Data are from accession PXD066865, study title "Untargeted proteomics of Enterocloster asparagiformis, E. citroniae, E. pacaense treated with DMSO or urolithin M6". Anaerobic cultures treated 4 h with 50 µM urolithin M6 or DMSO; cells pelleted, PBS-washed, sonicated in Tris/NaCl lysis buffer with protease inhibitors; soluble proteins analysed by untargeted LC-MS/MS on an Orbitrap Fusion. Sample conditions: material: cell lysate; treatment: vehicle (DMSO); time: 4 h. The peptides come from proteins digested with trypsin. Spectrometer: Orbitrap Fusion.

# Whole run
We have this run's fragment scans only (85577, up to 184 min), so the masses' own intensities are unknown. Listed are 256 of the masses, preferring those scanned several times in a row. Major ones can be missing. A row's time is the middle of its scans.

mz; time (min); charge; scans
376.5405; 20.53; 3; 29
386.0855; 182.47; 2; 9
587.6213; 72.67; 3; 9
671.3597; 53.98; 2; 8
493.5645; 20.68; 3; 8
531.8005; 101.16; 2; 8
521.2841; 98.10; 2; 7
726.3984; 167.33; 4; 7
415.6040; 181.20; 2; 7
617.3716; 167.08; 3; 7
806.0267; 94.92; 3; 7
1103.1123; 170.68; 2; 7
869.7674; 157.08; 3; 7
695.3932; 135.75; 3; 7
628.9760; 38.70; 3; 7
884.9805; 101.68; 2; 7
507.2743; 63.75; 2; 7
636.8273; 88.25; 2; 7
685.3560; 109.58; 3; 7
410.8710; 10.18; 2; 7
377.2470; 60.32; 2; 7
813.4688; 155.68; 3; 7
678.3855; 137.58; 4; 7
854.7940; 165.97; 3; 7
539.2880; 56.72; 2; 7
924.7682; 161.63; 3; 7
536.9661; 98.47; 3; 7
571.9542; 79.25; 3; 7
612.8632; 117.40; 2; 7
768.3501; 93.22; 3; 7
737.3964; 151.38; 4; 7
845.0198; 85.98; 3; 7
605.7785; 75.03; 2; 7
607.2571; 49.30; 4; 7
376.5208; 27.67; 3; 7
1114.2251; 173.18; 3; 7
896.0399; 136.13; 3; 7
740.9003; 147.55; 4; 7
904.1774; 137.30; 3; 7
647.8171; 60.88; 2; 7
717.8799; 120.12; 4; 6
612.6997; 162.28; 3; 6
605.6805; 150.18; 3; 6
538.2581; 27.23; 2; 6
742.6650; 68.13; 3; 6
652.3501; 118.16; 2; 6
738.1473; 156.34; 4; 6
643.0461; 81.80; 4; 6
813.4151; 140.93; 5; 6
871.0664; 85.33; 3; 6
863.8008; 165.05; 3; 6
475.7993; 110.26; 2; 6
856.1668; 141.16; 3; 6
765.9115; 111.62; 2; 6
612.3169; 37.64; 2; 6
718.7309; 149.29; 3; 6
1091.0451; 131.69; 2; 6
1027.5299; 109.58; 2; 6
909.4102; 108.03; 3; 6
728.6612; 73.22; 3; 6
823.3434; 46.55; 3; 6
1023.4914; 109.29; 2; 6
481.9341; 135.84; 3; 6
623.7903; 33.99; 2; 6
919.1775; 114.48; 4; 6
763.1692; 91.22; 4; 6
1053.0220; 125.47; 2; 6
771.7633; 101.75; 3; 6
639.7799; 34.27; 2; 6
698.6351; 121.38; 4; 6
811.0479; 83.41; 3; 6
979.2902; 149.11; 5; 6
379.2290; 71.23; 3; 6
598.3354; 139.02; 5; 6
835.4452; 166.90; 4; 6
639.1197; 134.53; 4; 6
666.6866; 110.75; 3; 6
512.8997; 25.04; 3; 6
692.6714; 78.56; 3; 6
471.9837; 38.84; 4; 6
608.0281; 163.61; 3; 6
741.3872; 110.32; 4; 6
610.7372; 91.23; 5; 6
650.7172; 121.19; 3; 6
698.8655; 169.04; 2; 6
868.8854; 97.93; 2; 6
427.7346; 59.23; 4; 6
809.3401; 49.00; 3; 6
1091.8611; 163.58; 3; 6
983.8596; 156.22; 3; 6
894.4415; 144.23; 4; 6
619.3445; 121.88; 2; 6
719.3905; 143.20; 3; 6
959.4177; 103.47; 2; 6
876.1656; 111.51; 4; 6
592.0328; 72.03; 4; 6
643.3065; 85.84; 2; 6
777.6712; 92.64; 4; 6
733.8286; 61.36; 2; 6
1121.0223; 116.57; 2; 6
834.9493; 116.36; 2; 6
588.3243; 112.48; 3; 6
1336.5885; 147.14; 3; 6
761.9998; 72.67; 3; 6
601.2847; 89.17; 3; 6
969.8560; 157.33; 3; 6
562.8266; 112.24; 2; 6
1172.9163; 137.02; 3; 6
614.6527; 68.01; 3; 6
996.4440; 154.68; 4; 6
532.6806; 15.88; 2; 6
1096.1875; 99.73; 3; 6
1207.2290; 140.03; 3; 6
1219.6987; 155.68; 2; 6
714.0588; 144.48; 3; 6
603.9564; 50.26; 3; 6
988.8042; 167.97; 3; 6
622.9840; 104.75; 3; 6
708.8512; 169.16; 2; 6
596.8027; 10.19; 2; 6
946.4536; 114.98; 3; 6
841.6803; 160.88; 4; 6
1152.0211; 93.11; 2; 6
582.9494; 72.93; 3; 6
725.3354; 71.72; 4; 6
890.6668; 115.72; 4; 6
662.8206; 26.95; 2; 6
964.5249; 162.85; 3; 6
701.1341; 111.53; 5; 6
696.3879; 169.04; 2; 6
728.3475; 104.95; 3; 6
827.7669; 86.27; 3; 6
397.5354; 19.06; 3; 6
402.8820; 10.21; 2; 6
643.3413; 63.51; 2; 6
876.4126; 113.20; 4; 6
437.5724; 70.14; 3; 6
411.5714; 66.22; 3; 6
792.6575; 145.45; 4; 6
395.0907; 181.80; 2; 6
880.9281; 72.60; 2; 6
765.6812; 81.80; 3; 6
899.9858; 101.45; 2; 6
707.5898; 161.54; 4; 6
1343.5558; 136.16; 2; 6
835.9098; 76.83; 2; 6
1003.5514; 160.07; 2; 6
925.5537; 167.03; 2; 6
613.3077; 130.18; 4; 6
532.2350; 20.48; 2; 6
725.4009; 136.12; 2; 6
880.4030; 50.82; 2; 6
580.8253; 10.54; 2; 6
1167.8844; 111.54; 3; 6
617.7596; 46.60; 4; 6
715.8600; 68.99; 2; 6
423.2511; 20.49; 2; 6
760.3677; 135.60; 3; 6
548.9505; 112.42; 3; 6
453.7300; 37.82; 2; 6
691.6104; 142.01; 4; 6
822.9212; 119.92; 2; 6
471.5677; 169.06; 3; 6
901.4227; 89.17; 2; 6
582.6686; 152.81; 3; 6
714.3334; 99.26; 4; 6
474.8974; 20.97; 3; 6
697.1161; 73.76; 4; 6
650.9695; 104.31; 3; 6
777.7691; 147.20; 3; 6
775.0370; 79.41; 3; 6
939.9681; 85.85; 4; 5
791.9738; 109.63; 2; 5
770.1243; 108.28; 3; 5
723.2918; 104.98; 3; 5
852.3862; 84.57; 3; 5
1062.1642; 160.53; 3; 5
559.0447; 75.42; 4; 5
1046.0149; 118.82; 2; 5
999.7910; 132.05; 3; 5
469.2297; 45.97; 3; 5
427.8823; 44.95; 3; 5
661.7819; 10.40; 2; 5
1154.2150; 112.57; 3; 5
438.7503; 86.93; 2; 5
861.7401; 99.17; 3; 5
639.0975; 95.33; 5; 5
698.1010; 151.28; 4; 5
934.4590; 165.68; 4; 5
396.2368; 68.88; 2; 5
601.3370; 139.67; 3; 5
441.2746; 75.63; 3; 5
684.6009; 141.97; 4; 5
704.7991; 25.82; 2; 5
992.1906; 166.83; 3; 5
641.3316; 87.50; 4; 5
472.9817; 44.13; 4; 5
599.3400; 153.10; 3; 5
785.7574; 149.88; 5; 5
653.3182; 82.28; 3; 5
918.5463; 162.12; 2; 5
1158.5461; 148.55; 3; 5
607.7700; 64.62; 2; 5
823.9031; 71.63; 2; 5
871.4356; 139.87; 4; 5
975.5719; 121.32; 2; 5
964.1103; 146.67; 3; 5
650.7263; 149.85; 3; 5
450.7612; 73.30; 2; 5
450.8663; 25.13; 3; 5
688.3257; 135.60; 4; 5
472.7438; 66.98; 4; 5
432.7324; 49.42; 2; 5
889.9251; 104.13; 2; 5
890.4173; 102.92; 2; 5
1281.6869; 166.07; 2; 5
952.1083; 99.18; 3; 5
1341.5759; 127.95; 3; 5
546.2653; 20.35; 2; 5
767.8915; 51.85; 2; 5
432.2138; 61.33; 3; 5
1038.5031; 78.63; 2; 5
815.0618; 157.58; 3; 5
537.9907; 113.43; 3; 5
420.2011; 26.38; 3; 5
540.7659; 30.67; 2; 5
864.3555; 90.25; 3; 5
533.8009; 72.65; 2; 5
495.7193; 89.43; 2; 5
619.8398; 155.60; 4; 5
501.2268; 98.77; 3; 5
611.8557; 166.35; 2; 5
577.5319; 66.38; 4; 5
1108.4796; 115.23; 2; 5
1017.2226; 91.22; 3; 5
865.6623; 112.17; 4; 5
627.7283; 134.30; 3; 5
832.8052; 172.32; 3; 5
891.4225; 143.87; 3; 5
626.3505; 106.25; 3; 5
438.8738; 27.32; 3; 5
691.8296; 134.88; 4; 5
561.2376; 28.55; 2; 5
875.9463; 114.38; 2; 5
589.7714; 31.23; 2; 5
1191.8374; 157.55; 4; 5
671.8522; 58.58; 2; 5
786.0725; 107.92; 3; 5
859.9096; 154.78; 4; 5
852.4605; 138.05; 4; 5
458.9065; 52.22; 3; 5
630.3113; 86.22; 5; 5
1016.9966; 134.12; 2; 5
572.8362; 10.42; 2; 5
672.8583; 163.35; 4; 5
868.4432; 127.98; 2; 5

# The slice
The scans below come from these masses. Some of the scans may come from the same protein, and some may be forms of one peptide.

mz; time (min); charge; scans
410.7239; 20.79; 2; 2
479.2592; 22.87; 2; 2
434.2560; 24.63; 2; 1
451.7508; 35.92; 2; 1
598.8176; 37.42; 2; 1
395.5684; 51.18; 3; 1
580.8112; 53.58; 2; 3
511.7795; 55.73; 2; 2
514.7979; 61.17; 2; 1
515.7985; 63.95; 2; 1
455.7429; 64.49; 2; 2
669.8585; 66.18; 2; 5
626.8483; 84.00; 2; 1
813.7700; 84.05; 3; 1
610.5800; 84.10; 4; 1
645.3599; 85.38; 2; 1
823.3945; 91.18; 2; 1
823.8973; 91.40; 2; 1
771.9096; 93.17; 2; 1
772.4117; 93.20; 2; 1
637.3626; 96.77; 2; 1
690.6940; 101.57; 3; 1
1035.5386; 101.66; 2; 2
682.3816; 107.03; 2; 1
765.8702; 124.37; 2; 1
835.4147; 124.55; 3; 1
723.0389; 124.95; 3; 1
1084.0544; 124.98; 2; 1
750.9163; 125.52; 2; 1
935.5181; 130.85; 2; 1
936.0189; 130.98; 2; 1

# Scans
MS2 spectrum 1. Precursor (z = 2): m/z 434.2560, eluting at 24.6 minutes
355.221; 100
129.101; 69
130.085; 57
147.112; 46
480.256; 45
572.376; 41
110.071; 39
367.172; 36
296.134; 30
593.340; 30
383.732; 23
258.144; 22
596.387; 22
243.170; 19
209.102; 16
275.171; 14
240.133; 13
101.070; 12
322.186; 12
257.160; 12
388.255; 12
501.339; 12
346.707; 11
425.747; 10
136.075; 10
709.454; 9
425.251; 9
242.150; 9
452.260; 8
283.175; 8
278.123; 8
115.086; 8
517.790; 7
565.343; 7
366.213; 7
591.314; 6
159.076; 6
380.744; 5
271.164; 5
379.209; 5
Rank 1: TGHAIIQK (confidence 99%)
Source protein: Ribokinase (rbsK, A0A3E2VJ48, Enterocloster citroniae)
Fragment annotation:
| m/z | ion |
|---|---|
| 101.070 | imm(Q) |
| 110.071 | imm(H) |
| 129.101 | y1-18 |
| 130.085 | y1-17 |
| 147.112 | y1 |
| 159.076 | b2 |
| 209.102 | int HA |
| 242.150 | int IQ |
| 257.160 | y2-18 |
| 258.144 | y2-17 |
| 275.171 | y2 |
| 278.123 | b3-18 |
| 296.134 | b3 |
| 322.186 | int HAI |
| 346.707 | y6-17^2+ |
| 355.221 | y6^2+ |
| 367.172 | b4 |
| 379.209 | int GHAI |
| 383.732 | y7^2+ |
| 388.255 | y3 |
| 425.251 | p-18^2+ |
| 452.260 | a5 |
| 480.256 | b5 |
| 501.339 | y4 |
| 565.343 | a6 |
| 572.376 | y5 |
| 593.340 | b6 |

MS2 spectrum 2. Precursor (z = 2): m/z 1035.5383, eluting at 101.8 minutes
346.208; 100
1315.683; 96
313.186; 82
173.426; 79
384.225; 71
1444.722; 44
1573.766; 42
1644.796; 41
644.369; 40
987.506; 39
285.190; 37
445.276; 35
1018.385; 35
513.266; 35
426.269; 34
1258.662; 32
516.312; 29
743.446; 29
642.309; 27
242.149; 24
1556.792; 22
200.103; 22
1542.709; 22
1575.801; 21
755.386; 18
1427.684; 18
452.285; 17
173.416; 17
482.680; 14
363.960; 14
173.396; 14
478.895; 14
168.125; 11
Rank 1: IAGALAEEGGTLDEVQAVAQK (confidence 99%)
Source protein: a variant or close relative of Dihydroxyacetone kinase-like protein (ABID13_002559, A0ABV2FY37, Enterocloster citroniae)
Fragment annotation:
| m/z | ion |
|---|---|
| 200.103 | int QA |
| 242.149 | b3 |
| 285.190 | a4 |
| 313.186 | b4 |
| 346.208 | y3 |
| 426.269 | b5 |
| 445.276 | y4 |
| 516.312 | y5 |
| 644.369 | y6 |
| 743.446 | y7 |
| 755.386 | b8 |
| 987.506 | y9 |
| 1258.662 | y12 |
| 1315.683 | y13 |
| 1444.722 | y14 |
| 1573.766 | y15 |
| 1644.796 | y16 |

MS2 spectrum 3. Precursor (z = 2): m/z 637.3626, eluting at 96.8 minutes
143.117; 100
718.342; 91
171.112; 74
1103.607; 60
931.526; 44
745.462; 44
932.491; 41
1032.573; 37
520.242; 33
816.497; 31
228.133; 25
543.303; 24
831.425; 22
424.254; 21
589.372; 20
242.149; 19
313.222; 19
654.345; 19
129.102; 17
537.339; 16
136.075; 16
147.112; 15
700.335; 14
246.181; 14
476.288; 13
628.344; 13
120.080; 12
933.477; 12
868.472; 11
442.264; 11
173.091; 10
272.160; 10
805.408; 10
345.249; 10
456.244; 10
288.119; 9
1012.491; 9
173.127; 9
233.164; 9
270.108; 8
Rank 1: AVATDAGVLMVVK (confidence 99%)
Source protein: Dihydroxyacetone kinase-like protein (ABID13_002559, A0ABV2FY37, Enterocloster citroniae)
Fragment annotation:
| m/z | ion |
|---|---|
| 129.102 | y1-18 |
| 143.117 | a2 |
| 147.112 | y1 |
| 171.112 | b2 |
| 173.091 | int AT |
| 242.149 | b3 |
| 246.181 | y2 |
| 270.108 | int ATD-18 |
| 272.160 | int VAT |
| 288.119 | int ATD |
| 345.249 | y3 |
| 476.288 | y4 |
| 543.303 | y11-18^2+ |
| 589.372 | y5 |
| 745.462 | y7 |
| 816.497 | y8 |
| 931.526 | y9 |
| 1032.573 | y10 |
| 1103.607 | y11 |
Another precursor seems to contribute: GLGLTLPTPM(ox)EK/2 at m/z 636.85, with b3 228.133, b5 442.264, y4 520.242, y6 718.342, y7 831.425

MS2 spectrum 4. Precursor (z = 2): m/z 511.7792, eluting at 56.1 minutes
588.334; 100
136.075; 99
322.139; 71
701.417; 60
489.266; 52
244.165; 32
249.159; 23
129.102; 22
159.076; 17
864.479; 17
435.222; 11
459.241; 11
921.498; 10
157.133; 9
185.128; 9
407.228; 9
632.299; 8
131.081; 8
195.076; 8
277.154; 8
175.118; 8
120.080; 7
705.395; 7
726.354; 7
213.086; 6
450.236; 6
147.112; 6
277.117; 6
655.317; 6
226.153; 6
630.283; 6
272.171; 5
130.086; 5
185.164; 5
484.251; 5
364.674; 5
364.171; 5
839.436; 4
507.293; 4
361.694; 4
Rank 1: TGYIVGSTPK (confidence 99%)
Source protein: Oligopeptide transporter, OPT family (CLOSTASPAR_03007, C0D170, [Clostridium] asparagiforme)
Fragment annotation:
| m/z | ion |
|---|---|
| 129.102 | y1-18 |
| 130.086 | y1-17 |
| 131.081 | a2 |
| 136.075 | imm(Y) |
| 147.112 | y1 |
| 159.076 | b2 |
| 226.153 | y2-18 |
| 244.165 | y2 |
| 249.159 | int YI-28 |
| 277.154 | int YI |
| 322.139 | b3 |
| 407.228 | a4 |
| 435.222 | b4 |
| 489.266 | y5 |
| 588.334 | y6 |
| 701.417 | y7 |
| 864.479 | y8 |
| 921.498 | y9 |

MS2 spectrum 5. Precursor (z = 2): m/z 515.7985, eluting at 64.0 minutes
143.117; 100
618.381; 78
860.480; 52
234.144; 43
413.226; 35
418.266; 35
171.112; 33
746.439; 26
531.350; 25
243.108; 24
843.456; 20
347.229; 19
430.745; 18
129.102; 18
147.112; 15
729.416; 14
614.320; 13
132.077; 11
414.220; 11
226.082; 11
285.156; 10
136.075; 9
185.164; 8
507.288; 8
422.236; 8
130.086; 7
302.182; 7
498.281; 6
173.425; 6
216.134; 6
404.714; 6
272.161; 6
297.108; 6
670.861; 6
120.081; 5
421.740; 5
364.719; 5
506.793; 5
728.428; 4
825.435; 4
Rank 1: GLNQSIALSK (confidence 99%)
Source protein: Ribokinase (rbsK, A0A3E2VJ48, Enterocloster citroniae)
Fragment annotation:
| m/z | ion |
|---|---|
| 129.102 | y1-18 |
| 130.086 | y1-17 |
| 143.117 | a2 |
| 147.112 | y1 |
| 171.112 | b2 |
| 216.134 | y2-18 |
| 234.144 | y2 |
| 243.108 | int NQ |
| 272.161 | int SIA |
| 285.156 | b3 |
| 347.229 | y3 |
| 364.719 | y7-18^2+ |
| 418.266 | y4 |
| 421.740 | y8-18^2+ |
| 422.236 | y8-17^2+ |
| 430.745 | y8^2+ |
| 506.793 | p-18^2+ |
| 507.288 | p-17^2+ |
| 531.350 | y5 |
| 618.381 | y6 |
| 728.428 | y7-18 |
| 729.416 | y7-17 |
| 746.439 | y7 |
| 843.456 | y8-17 |
| 860.480 | y8 |

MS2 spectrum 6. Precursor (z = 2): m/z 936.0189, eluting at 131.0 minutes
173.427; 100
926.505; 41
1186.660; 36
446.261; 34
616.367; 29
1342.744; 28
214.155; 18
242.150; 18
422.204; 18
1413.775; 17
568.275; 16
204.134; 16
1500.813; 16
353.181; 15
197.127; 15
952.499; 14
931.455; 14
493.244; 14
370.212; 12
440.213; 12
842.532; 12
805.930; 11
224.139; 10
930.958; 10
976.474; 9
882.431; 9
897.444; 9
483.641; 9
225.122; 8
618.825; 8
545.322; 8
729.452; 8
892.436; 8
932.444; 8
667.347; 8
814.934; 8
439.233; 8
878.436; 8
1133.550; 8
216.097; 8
Rank 1: QLQSAGVNTELIAVLEGK at M+1 (confidence 99%)
Source protein: Ribokinase (rbsK, A0A3E2VJ48, Enterocloster citroniae)
Fragment annotation:
| m/z | ion |
|---|---|
| 204.134 | y2 |
| 214.155 | a2 |
| 216.097 | int QS |
| 224.139 | b2-18 |
| 225.122 | b2-17 |
| 242.150 | b2 |
| 353.181 | b3-17 |
| 370.212 | b3 |
| 439.233 | b4-18 |
| 440.213 | b4-17 |
| 446.261 | y4 |
| 545.322 | y5 |
| 568.275 | b6-17 |
| 616.367 | y6 |
| 667.347 | b7-17 |
| 729.452 | y7 |
| 805.930 | y16-18^2+ |
| 814.934 | y16^2+ |
| 842.532 | y8 |
| 882.431 | b9-17 |
| 926.505 | p-18^2+ |
| 1186.660 | y11 |
| 1342.744 | y13 |
| 1413.775 | y14 |
| 1500.813 | y15 |

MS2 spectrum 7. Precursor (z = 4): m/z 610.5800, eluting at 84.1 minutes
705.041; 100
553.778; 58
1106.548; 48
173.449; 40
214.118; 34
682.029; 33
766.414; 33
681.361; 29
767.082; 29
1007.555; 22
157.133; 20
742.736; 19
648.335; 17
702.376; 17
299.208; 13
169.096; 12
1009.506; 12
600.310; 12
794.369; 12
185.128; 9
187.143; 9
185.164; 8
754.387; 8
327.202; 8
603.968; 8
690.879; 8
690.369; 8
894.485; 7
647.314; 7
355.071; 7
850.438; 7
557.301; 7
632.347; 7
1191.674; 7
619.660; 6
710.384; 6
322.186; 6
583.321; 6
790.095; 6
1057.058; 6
Rank 1: AAAIAVSRPGAAPSIPSKEEVDRF (confidence 99%)
Source protein: a variant or close relative of Ribokinase (rbsK, A0A3E2VJ48, Enterocloster citroniae)
Fragment annotation:
| m/z | ion |
|---|---|
| 157.133 | int AI-28 |
| 169.096 | int AP |
| 185.128 | int AI |
| 214.118 | b3 |
| 299.208 | a4 |
| 322.186 | y2 |
| 327.202 | b4 |
| 553.778 | y9^2+ |
| 557.301 | y21^4+ |
| 647.314 | y5-18 |
| 648.335 | y18^3+ |
| 681.361 | y19^3+ |
| 705.041 | y20^3+ |
| 742.736 | y21^3+ |
| 766.414 | y22^3+ |
| 790.095 | y23^3+ |
| 794.369 | y6 |
| 850.438 | y16^2+ |
| 1057.058 | y20^2+ |
| 1106.548 | y9 |

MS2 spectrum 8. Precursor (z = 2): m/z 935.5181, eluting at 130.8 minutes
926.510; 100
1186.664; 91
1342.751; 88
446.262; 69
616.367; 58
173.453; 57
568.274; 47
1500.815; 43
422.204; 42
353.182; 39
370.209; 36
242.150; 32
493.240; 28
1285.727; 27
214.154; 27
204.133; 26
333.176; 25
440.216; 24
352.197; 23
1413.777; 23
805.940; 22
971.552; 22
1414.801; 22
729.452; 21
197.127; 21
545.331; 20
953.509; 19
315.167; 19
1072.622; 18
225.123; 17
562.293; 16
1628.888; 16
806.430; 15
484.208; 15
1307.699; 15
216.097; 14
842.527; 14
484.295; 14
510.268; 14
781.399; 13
Rank 1: QLQSAGVNTELIAVLEGK (confidence 99%)
Source protein: Ribokinase (rbsK, A0A3E2VJ48, Enterocloster citroniae)
Fragment annotation:
| m/z | ion |
|---|---|
| 204.133 | y2 |
| 214.154 | a2 |
| 216.097 | int QS |
| 225.123 | b2-17 |
| 242.150 | b2 |
| 315.167 | y3-18 |
| 333.176 | y3 |
| 352.197 | b3-18 |
| 353.182 | b3-17 |
| 370.209 | b3 |
| 440.216 | b4-17 |
| 446.262 | y4 |
| 510.268 | b5-18 |
| 545.331 | y5 |
| 568.274 | b6-17 |
| 616.367 | y6 |
| 729.452 | y7 |
| 781.399 | b8-17 |
| 805.940 | y16-18^2+ |
| 806.430 | y16-17^2+ |
| 842.527 | y8 |
| 926.510 | p-18^2+ |
| 1072.622 | y10 |
| 1186.664 | y11 |
| 1285.727 | y12 |
| 1307.699 | b13-18 |
| 1342.751 | y13 |
| 1413.777 | y14 |
| 1500.815 | y15 |
| 1628.888 | y16 |

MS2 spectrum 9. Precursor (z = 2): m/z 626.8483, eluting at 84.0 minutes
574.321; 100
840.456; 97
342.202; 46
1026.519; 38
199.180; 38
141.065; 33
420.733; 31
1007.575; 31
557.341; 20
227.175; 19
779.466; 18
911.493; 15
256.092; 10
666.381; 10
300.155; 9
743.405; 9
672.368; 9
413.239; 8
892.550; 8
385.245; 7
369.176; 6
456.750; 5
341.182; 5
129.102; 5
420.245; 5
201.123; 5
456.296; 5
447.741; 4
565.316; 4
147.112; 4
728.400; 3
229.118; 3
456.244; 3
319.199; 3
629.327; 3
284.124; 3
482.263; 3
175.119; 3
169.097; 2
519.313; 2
Rank 1: LLDAPADTPALR (confidence 99%)
Source protein: a variant or close relative of Dihydroxyacetone kinase-like protein (ABID13_002559, A0ABV2FY37, Enterocloster citroniae)
Fragment annotation:
| m/z | ion |
|---|---|
| 169.097 | int AP |
| 175.119 | y1 |
| 199.180 | a2 |
| 201.123 | int LD-28 |
| 227.175 | b2 |
| 229.118 | int LD |
| 284.124 | int DAP |
| 300.155 | int LDA |
| 342.202 | b3 |
| 385.245 | a4 |
| 413.239 | b4 |
| 420.733 | y8^2+ |
| 447.741 | y9-17^2+ |
| 456.296 | y4 |
| 557.341 | y5 |
| 672.368 | y6 |
| 743.405 | y7 |
| 840.456 | y8 |
| 911.493 | y9 |
| 1026.519 | y10 |

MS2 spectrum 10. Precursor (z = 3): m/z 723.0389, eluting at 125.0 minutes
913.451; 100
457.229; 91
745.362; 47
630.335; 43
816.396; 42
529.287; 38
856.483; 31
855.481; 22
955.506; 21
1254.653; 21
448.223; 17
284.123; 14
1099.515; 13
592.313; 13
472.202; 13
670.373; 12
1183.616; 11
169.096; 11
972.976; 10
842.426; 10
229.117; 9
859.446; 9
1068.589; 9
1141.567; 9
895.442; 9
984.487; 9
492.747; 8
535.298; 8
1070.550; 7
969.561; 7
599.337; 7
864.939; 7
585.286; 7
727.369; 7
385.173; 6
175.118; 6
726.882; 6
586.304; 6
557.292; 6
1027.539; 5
Rank 1: LDNELKELLDAPADTPAWR (confidence 99%)
Source protein: Dihydroxyacetone kinase-like protein (ABID13_002559, A0ABV2FY37, Enterocloster citroniae)
Fragment annotation:
| m/z | ion |
|---|---|
| 169.096 | int AP |
| 175.118 | y1 |
| 229.117 | b2 |
| 284.123 | int DAP |
| 385.173 | int PADT |
| 448.223 | y8-18^2+ |
| 457.229 | y8^2+ |
| 472.202 | b4 |
| 492.747 | y9^2+ |
| 529.287 | y4 |
| 557.292 | a5 |
| 585.286 | b5 |
| 592.313 | b10^2+ |
| 630.335 | y5 |
| 745.362 | y6 |
| 816.396 | y7 |
| 842.426 | b7 |
| 895.442 | y8-18 |
| 913.451 | y8 |
| 955.506 | b8 |
| 984.487 | y9 |
| 1068.589 | b9 |
| 1099.515 | y10 |
| 1183.616 | b10 |
| 1254.653 | b11 |

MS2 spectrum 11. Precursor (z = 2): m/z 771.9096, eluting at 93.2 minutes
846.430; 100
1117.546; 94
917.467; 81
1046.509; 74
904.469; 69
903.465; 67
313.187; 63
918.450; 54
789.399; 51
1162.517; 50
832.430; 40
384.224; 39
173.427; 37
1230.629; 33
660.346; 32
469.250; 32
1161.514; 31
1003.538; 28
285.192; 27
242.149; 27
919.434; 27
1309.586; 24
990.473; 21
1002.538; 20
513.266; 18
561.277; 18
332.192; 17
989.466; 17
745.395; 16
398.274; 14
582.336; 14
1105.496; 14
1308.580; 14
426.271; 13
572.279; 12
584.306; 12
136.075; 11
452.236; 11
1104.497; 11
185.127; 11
Rank 1: IAGALAEAGGTLDEVR (confidence 99%)
Source protein: Dihydroxyacetone kinase-like protein (ABID13_002559, A0ABV2FY37, Enterocloster citroniae)
Fragment annotation:
| m/z | ion |
|---|---|
| 185.127 | b2 |
| 242.149 | b3 |
| 285.192 | a4 |
| 313.187 | b4 |
| 398.274 | a5 |
| 426.271 | b5 |
| 846.430 | y8 |
| 917.467 | y9 |
| 1046.509 | y10 |
| 1117.546 | y11 |
| 1230.629 | y12 |

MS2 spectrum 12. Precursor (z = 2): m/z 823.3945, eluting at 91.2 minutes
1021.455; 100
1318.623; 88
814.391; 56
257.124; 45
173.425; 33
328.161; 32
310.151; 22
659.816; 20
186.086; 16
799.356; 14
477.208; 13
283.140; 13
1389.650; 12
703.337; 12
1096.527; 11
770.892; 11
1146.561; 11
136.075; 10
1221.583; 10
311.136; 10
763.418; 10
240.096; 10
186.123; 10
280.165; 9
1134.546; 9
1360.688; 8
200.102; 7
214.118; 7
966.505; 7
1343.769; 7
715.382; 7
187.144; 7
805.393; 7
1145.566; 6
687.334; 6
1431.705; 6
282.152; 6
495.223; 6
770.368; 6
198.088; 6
Rank 1: QGAAPSIPSRDEVDGF (confidence 90%)
Source protein: Ribokinase (rbsK, A0A3E2VJ48, Enterocloster citroniae)
Fragment annotation:
| m/z | ion |
|---|---|
| 186.086 | b2 |
| 200.102 | int GAA |
| 240.096 | b3-17 |
| 257.124 | b3 |
| 310.151 | b4-18 |
| 311.136 | b4-17 |
| 328.161 | b4 |
| 495.223 | b6-17 |
| 659.816 | y12^2+ |
| 703.337 | b14-18^2+ |
| 814.391 | p-18^2+ |
| 1021.455 | y9 |
| 1134.546 | y10 |
| 1221.583 | y11 |
| 1318.623 | y12 |
| 1389.650 | y13 |

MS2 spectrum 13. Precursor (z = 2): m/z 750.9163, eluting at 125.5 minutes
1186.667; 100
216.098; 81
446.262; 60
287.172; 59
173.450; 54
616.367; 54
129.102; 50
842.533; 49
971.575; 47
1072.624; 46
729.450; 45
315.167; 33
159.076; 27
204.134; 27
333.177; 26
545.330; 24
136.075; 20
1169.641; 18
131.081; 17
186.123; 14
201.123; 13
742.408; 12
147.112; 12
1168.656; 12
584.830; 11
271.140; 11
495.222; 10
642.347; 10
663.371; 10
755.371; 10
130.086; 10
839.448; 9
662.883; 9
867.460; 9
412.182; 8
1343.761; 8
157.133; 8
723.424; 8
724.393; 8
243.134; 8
Compared with scan 8, this peptide measures about 369.20 Da lighter. The peaks in common include that scan's y3, y4, y5, y6, y7, y8, y10 and y11.
Rank 1: SAGVNTELIAVLEGK (confidence 99%)
Source protein: Ribokinase (rbsK, A0A3E2VJ48, Enterocloster citroniae)
Fragment annotation:
| m/z | ion |
|---|---|
| 129.102 | y1-18 |
| 130.086 | y1-17 |
| 131.081 | a2 |
| 147.112 | y1 |
| 159.076 | b2 |
| 186.123 | y2-18 |
| 204.134 | y2 |
| 216.098 | b3 |
| 243.134 | int EL |
| 271.140 | int GVN |
| 287.172 | a4 |
| 315.167 | b4 |
| 333.177 | y3 |
| 412.182 | b5-17 |
| 446.262 | y4 |
| 545.330 | y5 |
| 584.830 | y11-18^2+ |
| 616.367 | y6 |
| 662.883 | y13-18^2+ |
| 663.371 | y13-17^2+ |
| 729.450 | y7 |
| 742.408 | p-17^2+ |
| 842.533 | y8 |
| 867.460 | b9-18 |
| 971.575 | y9 |
| 1072.624 | y10 |
| 1168.656 | b12 |
| 1169.641 | y11-17 |
| 1186.667 | y11 |

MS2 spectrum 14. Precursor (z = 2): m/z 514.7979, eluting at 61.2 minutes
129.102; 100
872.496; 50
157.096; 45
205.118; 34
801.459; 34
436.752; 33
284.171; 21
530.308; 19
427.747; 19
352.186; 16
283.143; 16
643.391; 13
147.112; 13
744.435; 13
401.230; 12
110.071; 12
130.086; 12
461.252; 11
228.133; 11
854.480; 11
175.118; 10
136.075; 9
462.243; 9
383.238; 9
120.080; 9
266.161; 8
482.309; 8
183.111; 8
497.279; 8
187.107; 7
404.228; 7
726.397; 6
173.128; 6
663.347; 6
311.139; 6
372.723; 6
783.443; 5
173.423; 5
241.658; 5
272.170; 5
Rank 1: GVAGTIFVHK (confidence 99%)
Source protein: Dihydroxyacetone kinase-like protein (ABID13_002559, A0ABV2FY37, Enterocloster citroniae)
Fragment annotation:
| m/z | ion |
|---|---|
| 110.071 | imm(H) |
| 120.080 | imm(F) |
| 129.102 | a2 |
| 130.086 | y1-17 |
| 147.112 | y1 |
| 157.096 | b2 |
| 228.133 | b3 |
| 266.161 | y2-18 |
| 284.171 | y2 |
| 372.723 | y6^2+ |
| 383.238 | y3 |
| 401.230 | y7^2+ |
| 427.747 | y8-18^2+ |
| 436.752 | y8^2+ |
| 530.308 | y4 |
| 643.391 | y5 |
| 744.435 | y6 |
| 783.443 | y7-18 |
| 801.459 | y7 |
| 854.480 | y8-18 |
| 872.496 | y8 |

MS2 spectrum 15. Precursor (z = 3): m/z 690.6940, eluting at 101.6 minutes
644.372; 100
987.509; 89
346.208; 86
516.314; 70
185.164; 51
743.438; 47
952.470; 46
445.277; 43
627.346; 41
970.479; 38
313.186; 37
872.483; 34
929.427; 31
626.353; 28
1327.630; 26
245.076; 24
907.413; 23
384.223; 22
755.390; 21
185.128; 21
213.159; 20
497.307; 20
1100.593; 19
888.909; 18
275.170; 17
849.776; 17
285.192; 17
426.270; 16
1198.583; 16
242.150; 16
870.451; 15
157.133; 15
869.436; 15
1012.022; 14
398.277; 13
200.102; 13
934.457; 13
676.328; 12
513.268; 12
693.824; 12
Same neutral mass as scan 2, at another charge and at about the same time. Recurring here: scan 2's b5, b8, y3, y4, y5, y6, y7 and y9.
Rank 1: IAGALAEEGGTLDEVQAVAQK (confidence 99%)
Source protein: a variant or close relative of Dihydroxyacetone kinase-like protein (ABID13_002559, A0ABV2FY37, Enterocloster citroniae)
Fragment annotation:
| m/z | ion |
|---|---|
| 157.133 | a2 |
| 185.128 | b2 |
| 200.102 | int QA |
| 242.150 | b3 |
| 245.076 | int DE |
| 275.170 | y2 |
| 285.192 | a4 |
| 313.186 | b4 |
| 346.208 | y3 |
| 398.277 | a5 |
| 426.270 | b5 |
| 445.277 | y4 |
| 497.307 | b6 |
| 516.314 | y5 |
| 626.353 | b7 |
| 627.346 | y6-17 |
| 644.372 | y6 |
| 743.438 | y7 |
| 755.390 | b8 |
| 869.436 | b10 |
| 870.451 | y17-18^2+ |
| 872.483 | y8 |
| 952.470 | b11-18 |
| 970.479 | b11 |
| 987.509 | y9 |
| 1100.593 | y10 |
| 1198.583 | b13 |
| 1327.630 | b14 |

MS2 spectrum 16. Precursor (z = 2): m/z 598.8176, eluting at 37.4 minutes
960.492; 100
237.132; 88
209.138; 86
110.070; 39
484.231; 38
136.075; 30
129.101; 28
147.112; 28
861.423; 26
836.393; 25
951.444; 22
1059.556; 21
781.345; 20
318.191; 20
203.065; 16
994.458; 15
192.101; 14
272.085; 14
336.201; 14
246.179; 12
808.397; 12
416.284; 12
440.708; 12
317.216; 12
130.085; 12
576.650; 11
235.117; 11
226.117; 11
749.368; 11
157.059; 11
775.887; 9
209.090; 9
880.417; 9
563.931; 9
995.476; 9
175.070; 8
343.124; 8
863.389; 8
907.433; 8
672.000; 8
Rank 1: HVVTNDDVAVK (confidence 99%)
Source protein: Dihydroxyacetone kinase-like protein (ABID13_002559, A0ABV2FY37, Enterocloster citroniae)
Fragment annotation:
| m/z | ion |
|---|---|
| 110.070 | imm(H) |
| 129.101 | y1-18 |
| 130.085 | y1-17 |
| 147.112 | y1 |
| 209.138 | a2 |
| 237.132 | b2 |
| 246.179 | y2 |
| 317.216 | y3 |
| 318.191 | b3-18 |
| 336.201 | b3 |
| 416.284 | y4 |
| 440.708 | b8^2+ |
| 781.345 | b7 |
| 861.423 | y8 |
| 863.389 | b8-17 |
| 880.417 | b8 |
| 951.444 | b9 |
| 960.492 | y9 |
| 1059.556 | y10 |

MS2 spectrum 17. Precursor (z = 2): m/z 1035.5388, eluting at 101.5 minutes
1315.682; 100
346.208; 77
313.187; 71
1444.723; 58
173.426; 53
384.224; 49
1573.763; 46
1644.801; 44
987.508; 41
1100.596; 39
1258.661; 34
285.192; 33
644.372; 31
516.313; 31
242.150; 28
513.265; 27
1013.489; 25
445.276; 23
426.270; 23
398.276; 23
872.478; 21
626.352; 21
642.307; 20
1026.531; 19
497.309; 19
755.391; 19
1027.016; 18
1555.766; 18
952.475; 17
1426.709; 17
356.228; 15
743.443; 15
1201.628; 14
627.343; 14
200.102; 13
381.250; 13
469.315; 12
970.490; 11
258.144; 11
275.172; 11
The same precursor as scan 2 and at about the same time. Shared peaks include scan 2's y6, y7, y9, y12, y13, y14, y15 and y16.
Rank 1: IAGALAEEGGTLDEVQAVAQK (confidence 99%)
Source protein: a variant or close relative of Dihydroxyacetone kinase-like protein (ABID13_002559, A0ABV2FY37, Enterocloster citroniae)
Fragment annotation:
| m/z | ion |
|---|---|
| 200.102 | int QA |
| 242.150 | b3 |
| 258.144 | y2-17 |
| 275.172 | y2 |
| 285.192 | a4 |
| 313.187 | b4 |
| 346.208 | y3 |
| 398.276 | a5 |
| 426.270 | b5 |
| 445.276 | y4 |
| 469.315 | a6 |
| 497.309 | b6 |
| 516.313 | y5 |
| 626.352 | b7 |
| 627.343 | y6-17 |
| 644.372 | y6 |
| 743.443 | y7 |
| 755.391 | b8 |
| 872.478 | y8 |
| 952.475 | b11-18 |
| 970.490 | b11 |
| 987.508 | y9 |
| 1026.531 | p-18^2+ |
| 1027.016 | p-17^2+ |
| 1100.596 | y10 |
| 1201.628 | y11 |
| 1258.661 | y12 |
| 1315.682 | y13 |
| 1426.709 | b15 |
| 1444.723 | y14 |
| 1555.766 | y15-18 |
| 1573.763 | y15 |
| 1644.801 | y16 |

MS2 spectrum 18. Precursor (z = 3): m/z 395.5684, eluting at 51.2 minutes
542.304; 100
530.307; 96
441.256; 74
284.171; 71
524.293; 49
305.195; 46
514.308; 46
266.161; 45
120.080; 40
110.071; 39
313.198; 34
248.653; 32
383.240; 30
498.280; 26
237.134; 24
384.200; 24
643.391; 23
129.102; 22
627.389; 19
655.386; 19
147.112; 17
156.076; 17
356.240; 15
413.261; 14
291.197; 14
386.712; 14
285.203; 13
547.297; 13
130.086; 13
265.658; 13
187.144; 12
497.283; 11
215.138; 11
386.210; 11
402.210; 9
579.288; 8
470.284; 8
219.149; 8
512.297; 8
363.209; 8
Compared with scan 14, this peptide measures about 156.10 Da heavier. Recurring here: that scan's y1, y2, y3, y4 and y5. Shifted by that mass: scan 14's b2 to 313.198 (b3 here).
Rank 1: RGVAGTIFVHK (confidence 99%)
Source protein: Dihydroxyacetone kinase-like protein (ABID13_002559, A0ABV2FY37, Enterocloster citroniae)
Fragment annotation:
| m/z | ion |
|---|---|
| 110.071 | imm(H) |
| 120.080 | imm(F) |
| 129.102 | y1-18 |
| 130.086 | y1-17 |
| 147.112 | y1 |
| 187.144 | int TI-28 |
| 215.138 | int TI |
| 237.134 | int VH |
| 265.658 | y4^2+ |
| 266.161 | y2-18 |
| 284.171 | y2 |
| 285.203 | a3 |
| 313.198 | b3 |
| 383.240 | y3 |
| 384.200 | int FVH |
| 413.261 | a5 |
| 441.256 | b5 |
| 497.283 | int IFVH |
| 512.297 | y4-18 |
| 514.308 | a6 |
| 524.293 | b6-18 |
| 530.307 | y4 |
| 542.304 | b6 |
| 627.389 | a7 |
| 643.391 | y5 |
| 655.386 | b7 |

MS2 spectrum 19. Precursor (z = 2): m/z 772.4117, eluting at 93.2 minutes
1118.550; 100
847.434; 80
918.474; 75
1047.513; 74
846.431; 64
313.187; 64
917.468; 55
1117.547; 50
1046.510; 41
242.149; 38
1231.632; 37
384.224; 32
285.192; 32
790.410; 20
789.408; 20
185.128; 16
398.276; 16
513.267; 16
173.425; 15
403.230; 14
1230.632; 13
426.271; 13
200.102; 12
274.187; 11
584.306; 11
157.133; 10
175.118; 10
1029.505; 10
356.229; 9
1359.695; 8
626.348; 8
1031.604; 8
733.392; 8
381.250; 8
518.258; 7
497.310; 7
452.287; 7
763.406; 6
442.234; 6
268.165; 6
Rank 1: IAGALAEAGGTLDEVR at M+1 (confidence 99%)
Source protein: Dihydroxyacetone kinase-like protein (ABID13_002559, A0ABV2FY37, Enterocloster citroniae)
Fragment annotation:
| m/z | ion |
|---|---|
| 157.133 | a2 |
| 175.118 | y1 |
| 185.128 | b2 |
| 200.102 | int AGA |
| 242.149 | b3 |
| 274.187 | y2 |
| 285.192 | a4 |
| 313.187 | b4 |
| 398.276 | a5 |
| 403.230 | y3 |
| 426.271 | b5 |
| 497.310 | b6 |
| 518.258 | y4 |
| 626.348 | b7 |
| 789.408 | y7 |
| 790.410 | y7 isotope |
| 846.431 | y8 |
| 847.434 | y8 isotope |
| 917.468 | y9 |
| 918.474 | y9 isotope |
| 1046.510 | y10 |
| 1047.513 | y10 isotope |
| 1117.547 | y11 |
| 1118.550 | y11 isotope |
| 1230.632 | y12 |
| 1231.632 | y12 isotope |

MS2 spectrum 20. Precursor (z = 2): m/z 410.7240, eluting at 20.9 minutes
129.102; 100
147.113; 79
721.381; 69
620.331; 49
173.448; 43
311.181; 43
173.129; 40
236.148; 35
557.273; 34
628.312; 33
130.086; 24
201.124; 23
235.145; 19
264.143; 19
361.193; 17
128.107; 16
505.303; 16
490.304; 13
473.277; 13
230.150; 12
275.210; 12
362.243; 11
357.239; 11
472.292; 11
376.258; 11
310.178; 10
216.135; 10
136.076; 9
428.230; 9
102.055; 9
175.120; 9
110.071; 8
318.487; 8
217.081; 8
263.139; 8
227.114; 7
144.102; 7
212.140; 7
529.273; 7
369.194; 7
Rank 1: LSDETKK (confidence 85%)
Source protein: Ribosomal protein S18 acetylase RimI-like enzyme (ABID13_003185, A0ABV2FZS7, Enterocloster citroniae)
Fragment annotation:
| m/z | ion |
|---|---|
| 102.055 | imm(E) |
| 129.102 | y1-18 |
| 130.086 | y1-17 |
| 147.113 | y1 |
| 173.129 | a2 |
| 201.124 | b2 |
| 275.210 | y2 |
| 376.258 | y3 |
| 505.303 | y4 |
| 620.331 | y5 |

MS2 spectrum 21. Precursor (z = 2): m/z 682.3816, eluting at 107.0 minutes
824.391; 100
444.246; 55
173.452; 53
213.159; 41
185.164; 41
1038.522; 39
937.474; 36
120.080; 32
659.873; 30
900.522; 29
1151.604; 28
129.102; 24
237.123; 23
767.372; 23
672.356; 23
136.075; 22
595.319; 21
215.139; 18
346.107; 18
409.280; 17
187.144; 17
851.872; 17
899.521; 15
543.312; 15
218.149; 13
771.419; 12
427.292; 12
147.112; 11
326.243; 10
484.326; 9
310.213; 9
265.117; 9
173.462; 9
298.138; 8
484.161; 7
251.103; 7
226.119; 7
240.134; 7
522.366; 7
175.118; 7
Rank 1: IVLTLGGDGSLYR (confidence 99%)
Source protein: a variant or close relative of Ribokinase (rbsK, A0A3E2VJ48, Enterocloster citroniae)
Fragment annotation:
| m/z | ion |
|---|---|
| 136.075 | imm(Y) |
| 175.118 | y1 |
| 185.164 | a2 |
| 187.144 | int LT-28 |
| 213.159 | b2 |
| 215.139 | int LT |
| 326.243 | b3 |
| 409.280 | b4-18 |
| 427.292 | b4 |
| 522.366 | b5-18 |
| 595.319 | y5 |
| 767.372 | y7 |
| 824.391 | y8 |
| 937.474 | y9 |
| 1038.522 | y10 |
| 1151.604 | y11 |

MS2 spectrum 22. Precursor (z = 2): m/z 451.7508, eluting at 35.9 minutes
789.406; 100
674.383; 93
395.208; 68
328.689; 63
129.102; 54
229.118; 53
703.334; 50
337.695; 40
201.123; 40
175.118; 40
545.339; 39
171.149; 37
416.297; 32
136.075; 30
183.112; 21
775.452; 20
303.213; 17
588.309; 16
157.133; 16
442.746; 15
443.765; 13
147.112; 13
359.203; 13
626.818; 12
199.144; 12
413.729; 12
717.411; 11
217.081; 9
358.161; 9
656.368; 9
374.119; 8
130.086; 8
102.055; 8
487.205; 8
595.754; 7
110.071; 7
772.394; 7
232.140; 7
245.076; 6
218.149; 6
Rank 1: LDEELKR (confidence 99%)
Source protein: a variant or close relative of Dihydroxyacetone kinase-like protein (ABID13_002559, A0ABV2FY37, Enterocloster citroniae)
Fragment annotation:
| m/z | ion |
|---|---|
| 102.055 | imm(E) |
| 175.118 | y1 |
| 201.123 | a2 |
| 217.081 | int DE-28 |
| 229.118 | b2 |
| 245.076 | int DE |
| 303.213 | y2 |
| 328.689 | y5-18^2+ |
| 337.695 | y5^2+ |
| 358.161 | b3 |
| 374.119 | int DEE |
| 395.208 | y6^2+ |
| 416.297 | y3 |
| 442.746 | p-18^2+ |
| 487.205 | b4 |
| 545.339 | y4 |
| 656.368 | y5-18 |
| 674.383 | y5 |
| 789.406 | y6 |

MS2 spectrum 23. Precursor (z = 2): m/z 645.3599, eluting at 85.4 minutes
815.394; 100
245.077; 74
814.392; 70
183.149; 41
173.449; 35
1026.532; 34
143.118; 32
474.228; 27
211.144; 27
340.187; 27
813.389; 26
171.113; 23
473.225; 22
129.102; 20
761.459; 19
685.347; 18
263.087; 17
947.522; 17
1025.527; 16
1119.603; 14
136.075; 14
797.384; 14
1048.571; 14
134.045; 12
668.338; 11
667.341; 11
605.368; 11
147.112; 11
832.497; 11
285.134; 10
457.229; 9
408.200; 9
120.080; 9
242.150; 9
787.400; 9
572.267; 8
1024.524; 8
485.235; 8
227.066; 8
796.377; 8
Against scan 3, the neutral mass is about 15.99 Da heavier. The peaks in common include scan 3's b2, b3 and y1. Moved by the same mass: that scan's y5 to 605.368, y7 to 761.459, y8 to 832.497, y9 to 947.522, y10 to 1048.571.
Rank 1: AVATDAGVLM(ox)VVK (confidence 99%)
Source protein: Dihydroxyacetone kinase-like protein (ABID13_002559, A0ABV2FY37, Enterocloster citroniae)
Fragment annotation:
| m/z | ion |
|---|---|
| 129.102 | y1-18 |
| 143.118 | a2 |
| 147.112 | y1 |
| 171.113 | b2 |
| 242.150 | b3 |
| 605.368 | y5 |
| 667.341 | b8-18 |
| 685.347 | b8 |
| 761.459 | y7 |
| 832.497 | y8 |
| 947.522 | y9 |
| 1026.532 | b11-18 |
| 1048.571 | y10 |
| 1119.603 | y11 |

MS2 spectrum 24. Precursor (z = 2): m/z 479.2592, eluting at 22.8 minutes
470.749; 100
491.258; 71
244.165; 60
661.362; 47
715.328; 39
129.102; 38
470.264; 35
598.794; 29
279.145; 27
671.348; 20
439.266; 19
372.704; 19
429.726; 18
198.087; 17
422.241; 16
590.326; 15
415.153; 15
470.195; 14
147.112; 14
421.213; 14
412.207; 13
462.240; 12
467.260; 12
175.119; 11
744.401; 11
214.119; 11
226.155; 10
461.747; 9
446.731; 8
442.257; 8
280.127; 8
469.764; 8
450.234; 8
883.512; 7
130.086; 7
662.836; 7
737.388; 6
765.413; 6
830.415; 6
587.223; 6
Rank 1: unassigned

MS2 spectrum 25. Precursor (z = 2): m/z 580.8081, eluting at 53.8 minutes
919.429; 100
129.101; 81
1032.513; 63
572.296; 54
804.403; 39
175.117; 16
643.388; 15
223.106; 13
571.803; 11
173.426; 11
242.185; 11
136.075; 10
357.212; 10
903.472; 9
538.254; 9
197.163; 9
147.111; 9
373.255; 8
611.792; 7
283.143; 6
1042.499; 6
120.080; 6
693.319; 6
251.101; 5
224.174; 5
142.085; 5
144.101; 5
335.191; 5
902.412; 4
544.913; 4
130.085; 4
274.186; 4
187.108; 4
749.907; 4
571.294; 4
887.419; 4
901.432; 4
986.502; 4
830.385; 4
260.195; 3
Rank 1: KLDC[+58.0055]GNVVVR (confidence 90%)
Source protein: Dihydroxyacetone kinase-like protein (ABID13_002559, A0ABV2FY37, Enterocloster citroniae)
Fragment annotation:
| m/z | ion |
|---|---|
| 175.117 | y1 |
| 224.174 | b2-18 |
| 242.185 | b2 |
| 274.186 | y2 |
| 357.212 | b3 |
| 373.255 | y3 |
| 571.803 | p-18^2+ |
| 572.296 | p-17^2+ |
| 643.388 | y6 |
| 804.403 | y7 |
| 887.419 | b8 |
| 919.429 | y8 |
| 986.502 | b9 |
| 1032.513 | y9 |

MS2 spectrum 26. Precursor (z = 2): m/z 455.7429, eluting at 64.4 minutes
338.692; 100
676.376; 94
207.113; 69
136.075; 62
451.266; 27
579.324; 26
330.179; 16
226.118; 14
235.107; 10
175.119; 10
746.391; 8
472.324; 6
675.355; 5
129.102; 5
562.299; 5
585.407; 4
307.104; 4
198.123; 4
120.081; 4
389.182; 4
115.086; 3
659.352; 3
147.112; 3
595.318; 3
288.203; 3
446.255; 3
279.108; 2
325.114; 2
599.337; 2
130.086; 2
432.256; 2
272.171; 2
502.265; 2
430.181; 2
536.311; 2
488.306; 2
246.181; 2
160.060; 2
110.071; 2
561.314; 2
Rank 1: AYPQYLR (confidence 85%)
Source protein: Dihydroxyacetone kinase-like protein (ABID13_002559, A0ABV2FY37, Enterocloster citroniae)
Fragment annotation:
| m/z | ion |
|---|---|
| 136.075 | imm(Y) |
| 175.119 | y1 |
| 198.123 | int PQ-28 |
| 207.113 | a2 |
| 226.118 | int PQ |
| 235.107 | b2 |
| 288.203 | y2 |
| 330.179 | y5-17^2+ |
| 338.692 | y5^2+ |
| 389.182 | int YPQ |
| 451.266 | y3 |
| 502.265 | int PQYL |
| 561.314 | y4-18 |
| 562.299 | y4-17 |
| 579.324 | y4 |
| 659.352 | y5-17 |
| 676.376 | y5 |

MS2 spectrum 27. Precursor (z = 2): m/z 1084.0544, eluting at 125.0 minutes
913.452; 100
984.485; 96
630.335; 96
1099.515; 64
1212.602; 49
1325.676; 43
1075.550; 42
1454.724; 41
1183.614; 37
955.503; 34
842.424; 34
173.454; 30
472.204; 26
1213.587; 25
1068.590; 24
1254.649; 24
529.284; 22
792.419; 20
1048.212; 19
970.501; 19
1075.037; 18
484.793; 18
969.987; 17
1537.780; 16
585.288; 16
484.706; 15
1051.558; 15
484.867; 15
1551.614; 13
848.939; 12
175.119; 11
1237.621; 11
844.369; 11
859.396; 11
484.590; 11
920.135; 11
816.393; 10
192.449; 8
The same neutral mass as scan 10, at another charge and at about the same time. Shared peaks include scan 10's b11, y1, y4, y5, y7, y8, y9 and y10.
Rank 1: LDNELKELLDAPADTPAWR (confidence 99%)
Source protein: Dihydroxyacetone kinase-like protein (ABID13_002559, A0ABV2FY37, Enterocloster citroniae)
Fragment annotation:
| m/z | ion |
|---|---|
| 175.119 | y1 |
| 472.204 | b4 |
| 529.284 | y4 |
| 585.288 | b5 |
| 630.335 | y5 |
| 816.393 | y7 |
| 842.424 | b7 |
| 913.452 | y8 |
| 955.503 | b8 |
| 969.987 | y17^2+ |
| 984.485 | y9 |
| 1051.558 | b9-17 |
| 1068.590 | b9 |
| 1075.037 | p-18^2+ |
| 1075.550 | p-17^2+ |
| 1099.515 | y10 |
| 1183.614 | b10 |
| 1212.602 | y11 |
| 1237.621 | b11-17 |
| 1254.649 | b11 |
| 1325.676 | y12 |
| 1454.724 | y13 |
| 1537.780 | b14 |

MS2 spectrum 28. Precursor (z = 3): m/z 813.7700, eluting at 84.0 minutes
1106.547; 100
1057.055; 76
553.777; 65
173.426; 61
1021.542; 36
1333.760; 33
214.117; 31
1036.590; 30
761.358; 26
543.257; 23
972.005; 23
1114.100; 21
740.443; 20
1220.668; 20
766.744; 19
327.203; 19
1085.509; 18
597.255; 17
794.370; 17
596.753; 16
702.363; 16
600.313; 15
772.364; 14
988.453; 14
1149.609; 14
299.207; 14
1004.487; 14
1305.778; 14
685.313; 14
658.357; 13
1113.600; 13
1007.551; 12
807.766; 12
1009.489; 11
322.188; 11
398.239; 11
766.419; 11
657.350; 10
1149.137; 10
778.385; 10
The same neutral mass as scan 7, in a different charge state and at about the same time. Recurring here: that scan's b3, b4, y2, y6, y9, y9^2+, y20^2+ and y22^3+.
Rank 1: AAAIAVSRPGAAPSIPSKEEVDRF (confidence 99%)
Source protein: a variant or close relative of Ribokinase (rbsK, A0A3E2VJ48, Enterocloster citroniae)
Fragment annotation:
| m/z | ion |
|---|---|
| 214.117 | b3 |
| 299.207 | a4 |
| 322.188 | y2 |
| 327.203 | b4 |
| 398.239 | b5 |
| 553.777 | y9^2+ |
| 702.363 | y12^2+ |
| 740.443 | b8 |
| 766.419 | y22^3+ |
| 794.370 | y6 |
| 807.766 | p-18^3+ |
| 972.005 | y18^2+ |
| 1009.489 | y8 |
| 1021.542 | y19^2+ |
| 1036.590 | b12 |
| 1057.055 | y20^2+ |
| 1106.547 | y9 |
| 1113.600 | y21^2+ |
| 1114.100 | y21^2+ isotope |
| 1220.668 | b14 |
| 1333.760 | b15 |

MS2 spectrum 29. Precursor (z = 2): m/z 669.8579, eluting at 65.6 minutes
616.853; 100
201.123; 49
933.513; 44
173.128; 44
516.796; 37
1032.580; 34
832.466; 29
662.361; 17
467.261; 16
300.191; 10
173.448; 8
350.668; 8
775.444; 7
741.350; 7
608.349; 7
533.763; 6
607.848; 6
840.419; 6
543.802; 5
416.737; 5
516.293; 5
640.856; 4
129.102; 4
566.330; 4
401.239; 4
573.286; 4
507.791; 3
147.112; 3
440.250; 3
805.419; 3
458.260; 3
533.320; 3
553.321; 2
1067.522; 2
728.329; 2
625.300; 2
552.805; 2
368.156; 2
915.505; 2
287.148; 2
Rank 1: unknown

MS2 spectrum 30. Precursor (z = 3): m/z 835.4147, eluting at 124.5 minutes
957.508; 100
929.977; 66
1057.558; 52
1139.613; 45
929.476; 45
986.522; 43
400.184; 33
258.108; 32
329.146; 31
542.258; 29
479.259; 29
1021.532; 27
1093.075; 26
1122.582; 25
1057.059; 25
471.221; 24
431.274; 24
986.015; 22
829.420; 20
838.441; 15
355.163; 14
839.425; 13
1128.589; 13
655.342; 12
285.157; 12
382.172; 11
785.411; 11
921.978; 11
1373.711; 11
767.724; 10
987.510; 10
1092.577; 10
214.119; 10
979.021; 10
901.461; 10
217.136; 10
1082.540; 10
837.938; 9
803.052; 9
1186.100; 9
Rank 1: unassigned

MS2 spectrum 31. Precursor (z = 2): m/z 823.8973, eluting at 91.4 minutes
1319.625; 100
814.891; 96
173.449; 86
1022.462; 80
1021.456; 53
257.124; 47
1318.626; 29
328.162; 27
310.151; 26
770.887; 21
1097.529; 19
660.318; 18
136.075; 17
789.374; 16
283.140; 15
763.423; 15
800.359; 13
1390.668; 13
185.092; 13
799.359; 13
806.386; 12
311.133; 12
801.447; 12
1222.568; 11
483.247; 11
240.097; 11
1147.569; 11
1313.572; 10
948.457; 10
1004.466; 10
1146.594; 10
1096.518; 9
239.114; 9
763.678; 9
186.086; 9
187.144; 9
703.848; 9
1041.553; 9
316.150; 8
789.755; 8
Rank 1: QGAAPSIPSRDEVDGF at M+1 (confidence 70%)
Source protein: Ribokinase (rbsK, A0A3E2VJ48, Enterocloster citroniae), if the peptide is right
Fragment annotation:
| m/z | ion |
|---|---|
| 186.086 | b2 |
| 239.114 | b3-18 |
| 240.097 | b3-17 |
| 257.124 | b3 |
| 310.151 | b4-18 |
| 311.133 | b4-17 |
| 328.162 | b4 |
| 1021.456 | y9 |
| 1022.462 | y9 isotope |
| 1318.626 | y12 |
| 1319.625 | y12 isotope |

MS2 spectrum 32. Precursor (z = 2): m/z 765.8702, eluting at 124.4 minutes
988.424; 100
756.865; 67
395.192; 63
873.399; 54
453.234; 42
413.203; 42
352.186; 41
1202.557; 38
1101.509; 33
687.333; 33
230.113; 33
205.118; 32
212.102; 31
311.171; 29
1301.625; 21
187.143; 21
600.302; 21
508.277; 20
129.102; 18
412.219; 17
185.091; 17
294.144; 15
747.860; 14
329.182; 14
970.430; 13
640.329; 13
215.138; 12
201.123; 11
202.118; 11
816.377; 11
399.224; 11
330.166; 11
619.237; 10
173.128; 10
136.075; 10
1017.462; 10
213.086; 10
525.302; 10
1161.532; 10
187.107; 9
Rank 1: no reliable match

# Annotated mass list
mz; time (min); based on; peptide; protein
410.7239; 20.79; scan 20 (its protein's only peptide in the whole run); LSDETKK; Ribosomal protein S18 acetylase RimI-like enzyme (A0ABV2FZS7) (rests on one peptide)
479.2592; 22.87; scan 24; unknown; -
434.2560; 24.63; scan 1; TGHAIIQK; rbsK
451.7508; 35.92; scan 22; LDEELKR; a variant or close relative of Dihydroxyacetone kinase-like protein (A0ABV2FY37)
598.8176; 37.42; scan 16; HVVTNDDVAVK; Dihydroxyacetone kinase-like protein (A0ABV2FY37)
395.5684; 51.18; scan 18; RGVAGTIFVHK; Dihydroxyacetone kinase-like protein (A0ABV2FY37)
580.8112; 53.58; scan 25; KLDC[+58.0055]GNVVVR; Dihydroxyacetone kinase-like protein (A0ABV2FY37)
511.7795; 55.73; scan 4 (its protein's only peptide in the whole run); TGYIVGSTPK; Oligopeptide transporter, OPT family (C0D170) (rests on one peptide)
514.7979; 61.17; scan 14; GVAGTIFVHK; Dihydroxyacetone kinase-like protein (A0ABV2FY37)
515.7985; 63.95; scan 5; GLNQSIALSK; rbsK
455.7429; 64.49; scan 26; AYPQYLR; Dihydroxyacetone kinase-like protein (A0ABV2FY37)
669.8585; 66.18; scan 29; unknown; -
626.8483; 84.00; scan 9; LLDAPADTPALR; a variant or close relative of Dihydroxyacetone kinase-like protein (A0ABV2FY37)
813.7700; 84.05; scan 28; AAAIAVSRPGAAPSIPSKEEVDRF; a variant or close relative of rbsK
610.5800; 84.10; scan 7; AAAIAVSRPGAAPSIPSKEEVDRF; a variant or close relative of rbsK
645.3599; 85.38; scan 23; AVATDAGVLM(ox)VVK; Dihydroxyacetone kinase-like protein (A0ABV2FY37)
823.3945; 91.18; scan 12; QGAAPSIPSRDEVDGF; rbsK
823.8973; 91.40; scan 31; QGAAPSIPSRDEVDGF at M+1 (uncertain); rbsK, if the peptide is right
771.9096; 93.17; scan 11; IAGALAEAGGTLDEVR; Dihydroxyacetone kinase-like protein (A0ABV2FY37)
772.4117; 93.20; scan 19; IAGALAEAGGTLDEVR at M+1; Dihydroxyacetone kinase-like protein (A0ABV2FY37)
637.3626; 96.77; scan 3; AVATDAGVLMVVK; Dihydroxyacetone kinase-like protein (A0ABV2FY37)
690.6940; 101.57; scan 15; IAGALAEEGGTLDEVQAVAQK; a variant or close relative of Dihydroxyacetone kinase-like protein (A0ABV2FY37)
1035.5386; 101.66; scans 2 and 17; IAGALAEEGGTLDEVQAVAQK; a variant or close relative of Dihydroxyacetone kinase-like protein (A0ABV2FY37)
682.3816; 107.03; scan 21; IVLTLGGDGSLYR; a variant or close relative of rbsK
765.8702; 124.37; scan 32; unknown; -
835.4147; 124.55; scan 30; unknown; -
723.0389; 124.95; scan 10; LDNELKELLDAPADTPAWR; Dihydroxyacetone kinase-like protein (A0ABV2FY37)
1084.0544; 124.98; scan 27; LDNELKELLDAPADTPAWR; Dihydroxyacetone kinase-like protein (A0ABV2FY37)
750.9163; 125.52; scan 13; SAGVNTELIAVLEGK; rbsK
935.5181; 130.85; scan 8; QLQSAGVNTELIAVLEGK; rbsK
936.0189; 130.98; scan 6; QLQSAGVNTELIAVLEGK at M+1; rbsK

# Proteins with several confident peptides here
- Scans 1, 5, 6, 7, 8, 12, 13, 21 and 28: 7 peptides of Ribokinase (rbsK, A0A3E2VJ48, Enterocloster citroniae) or of its close relatives. Scan 31 may belong here too.
- Scans 2, 3, 9, 10, 11, 14, 15, 16, 17, 18, 19, 22, 23, 25, 26 and 27: 11 peptides of Dihydroxyacetone kinase-like protein (ABID13_002559, A0ABV2FY37, Enterocloster citroniae) or of its close relatives.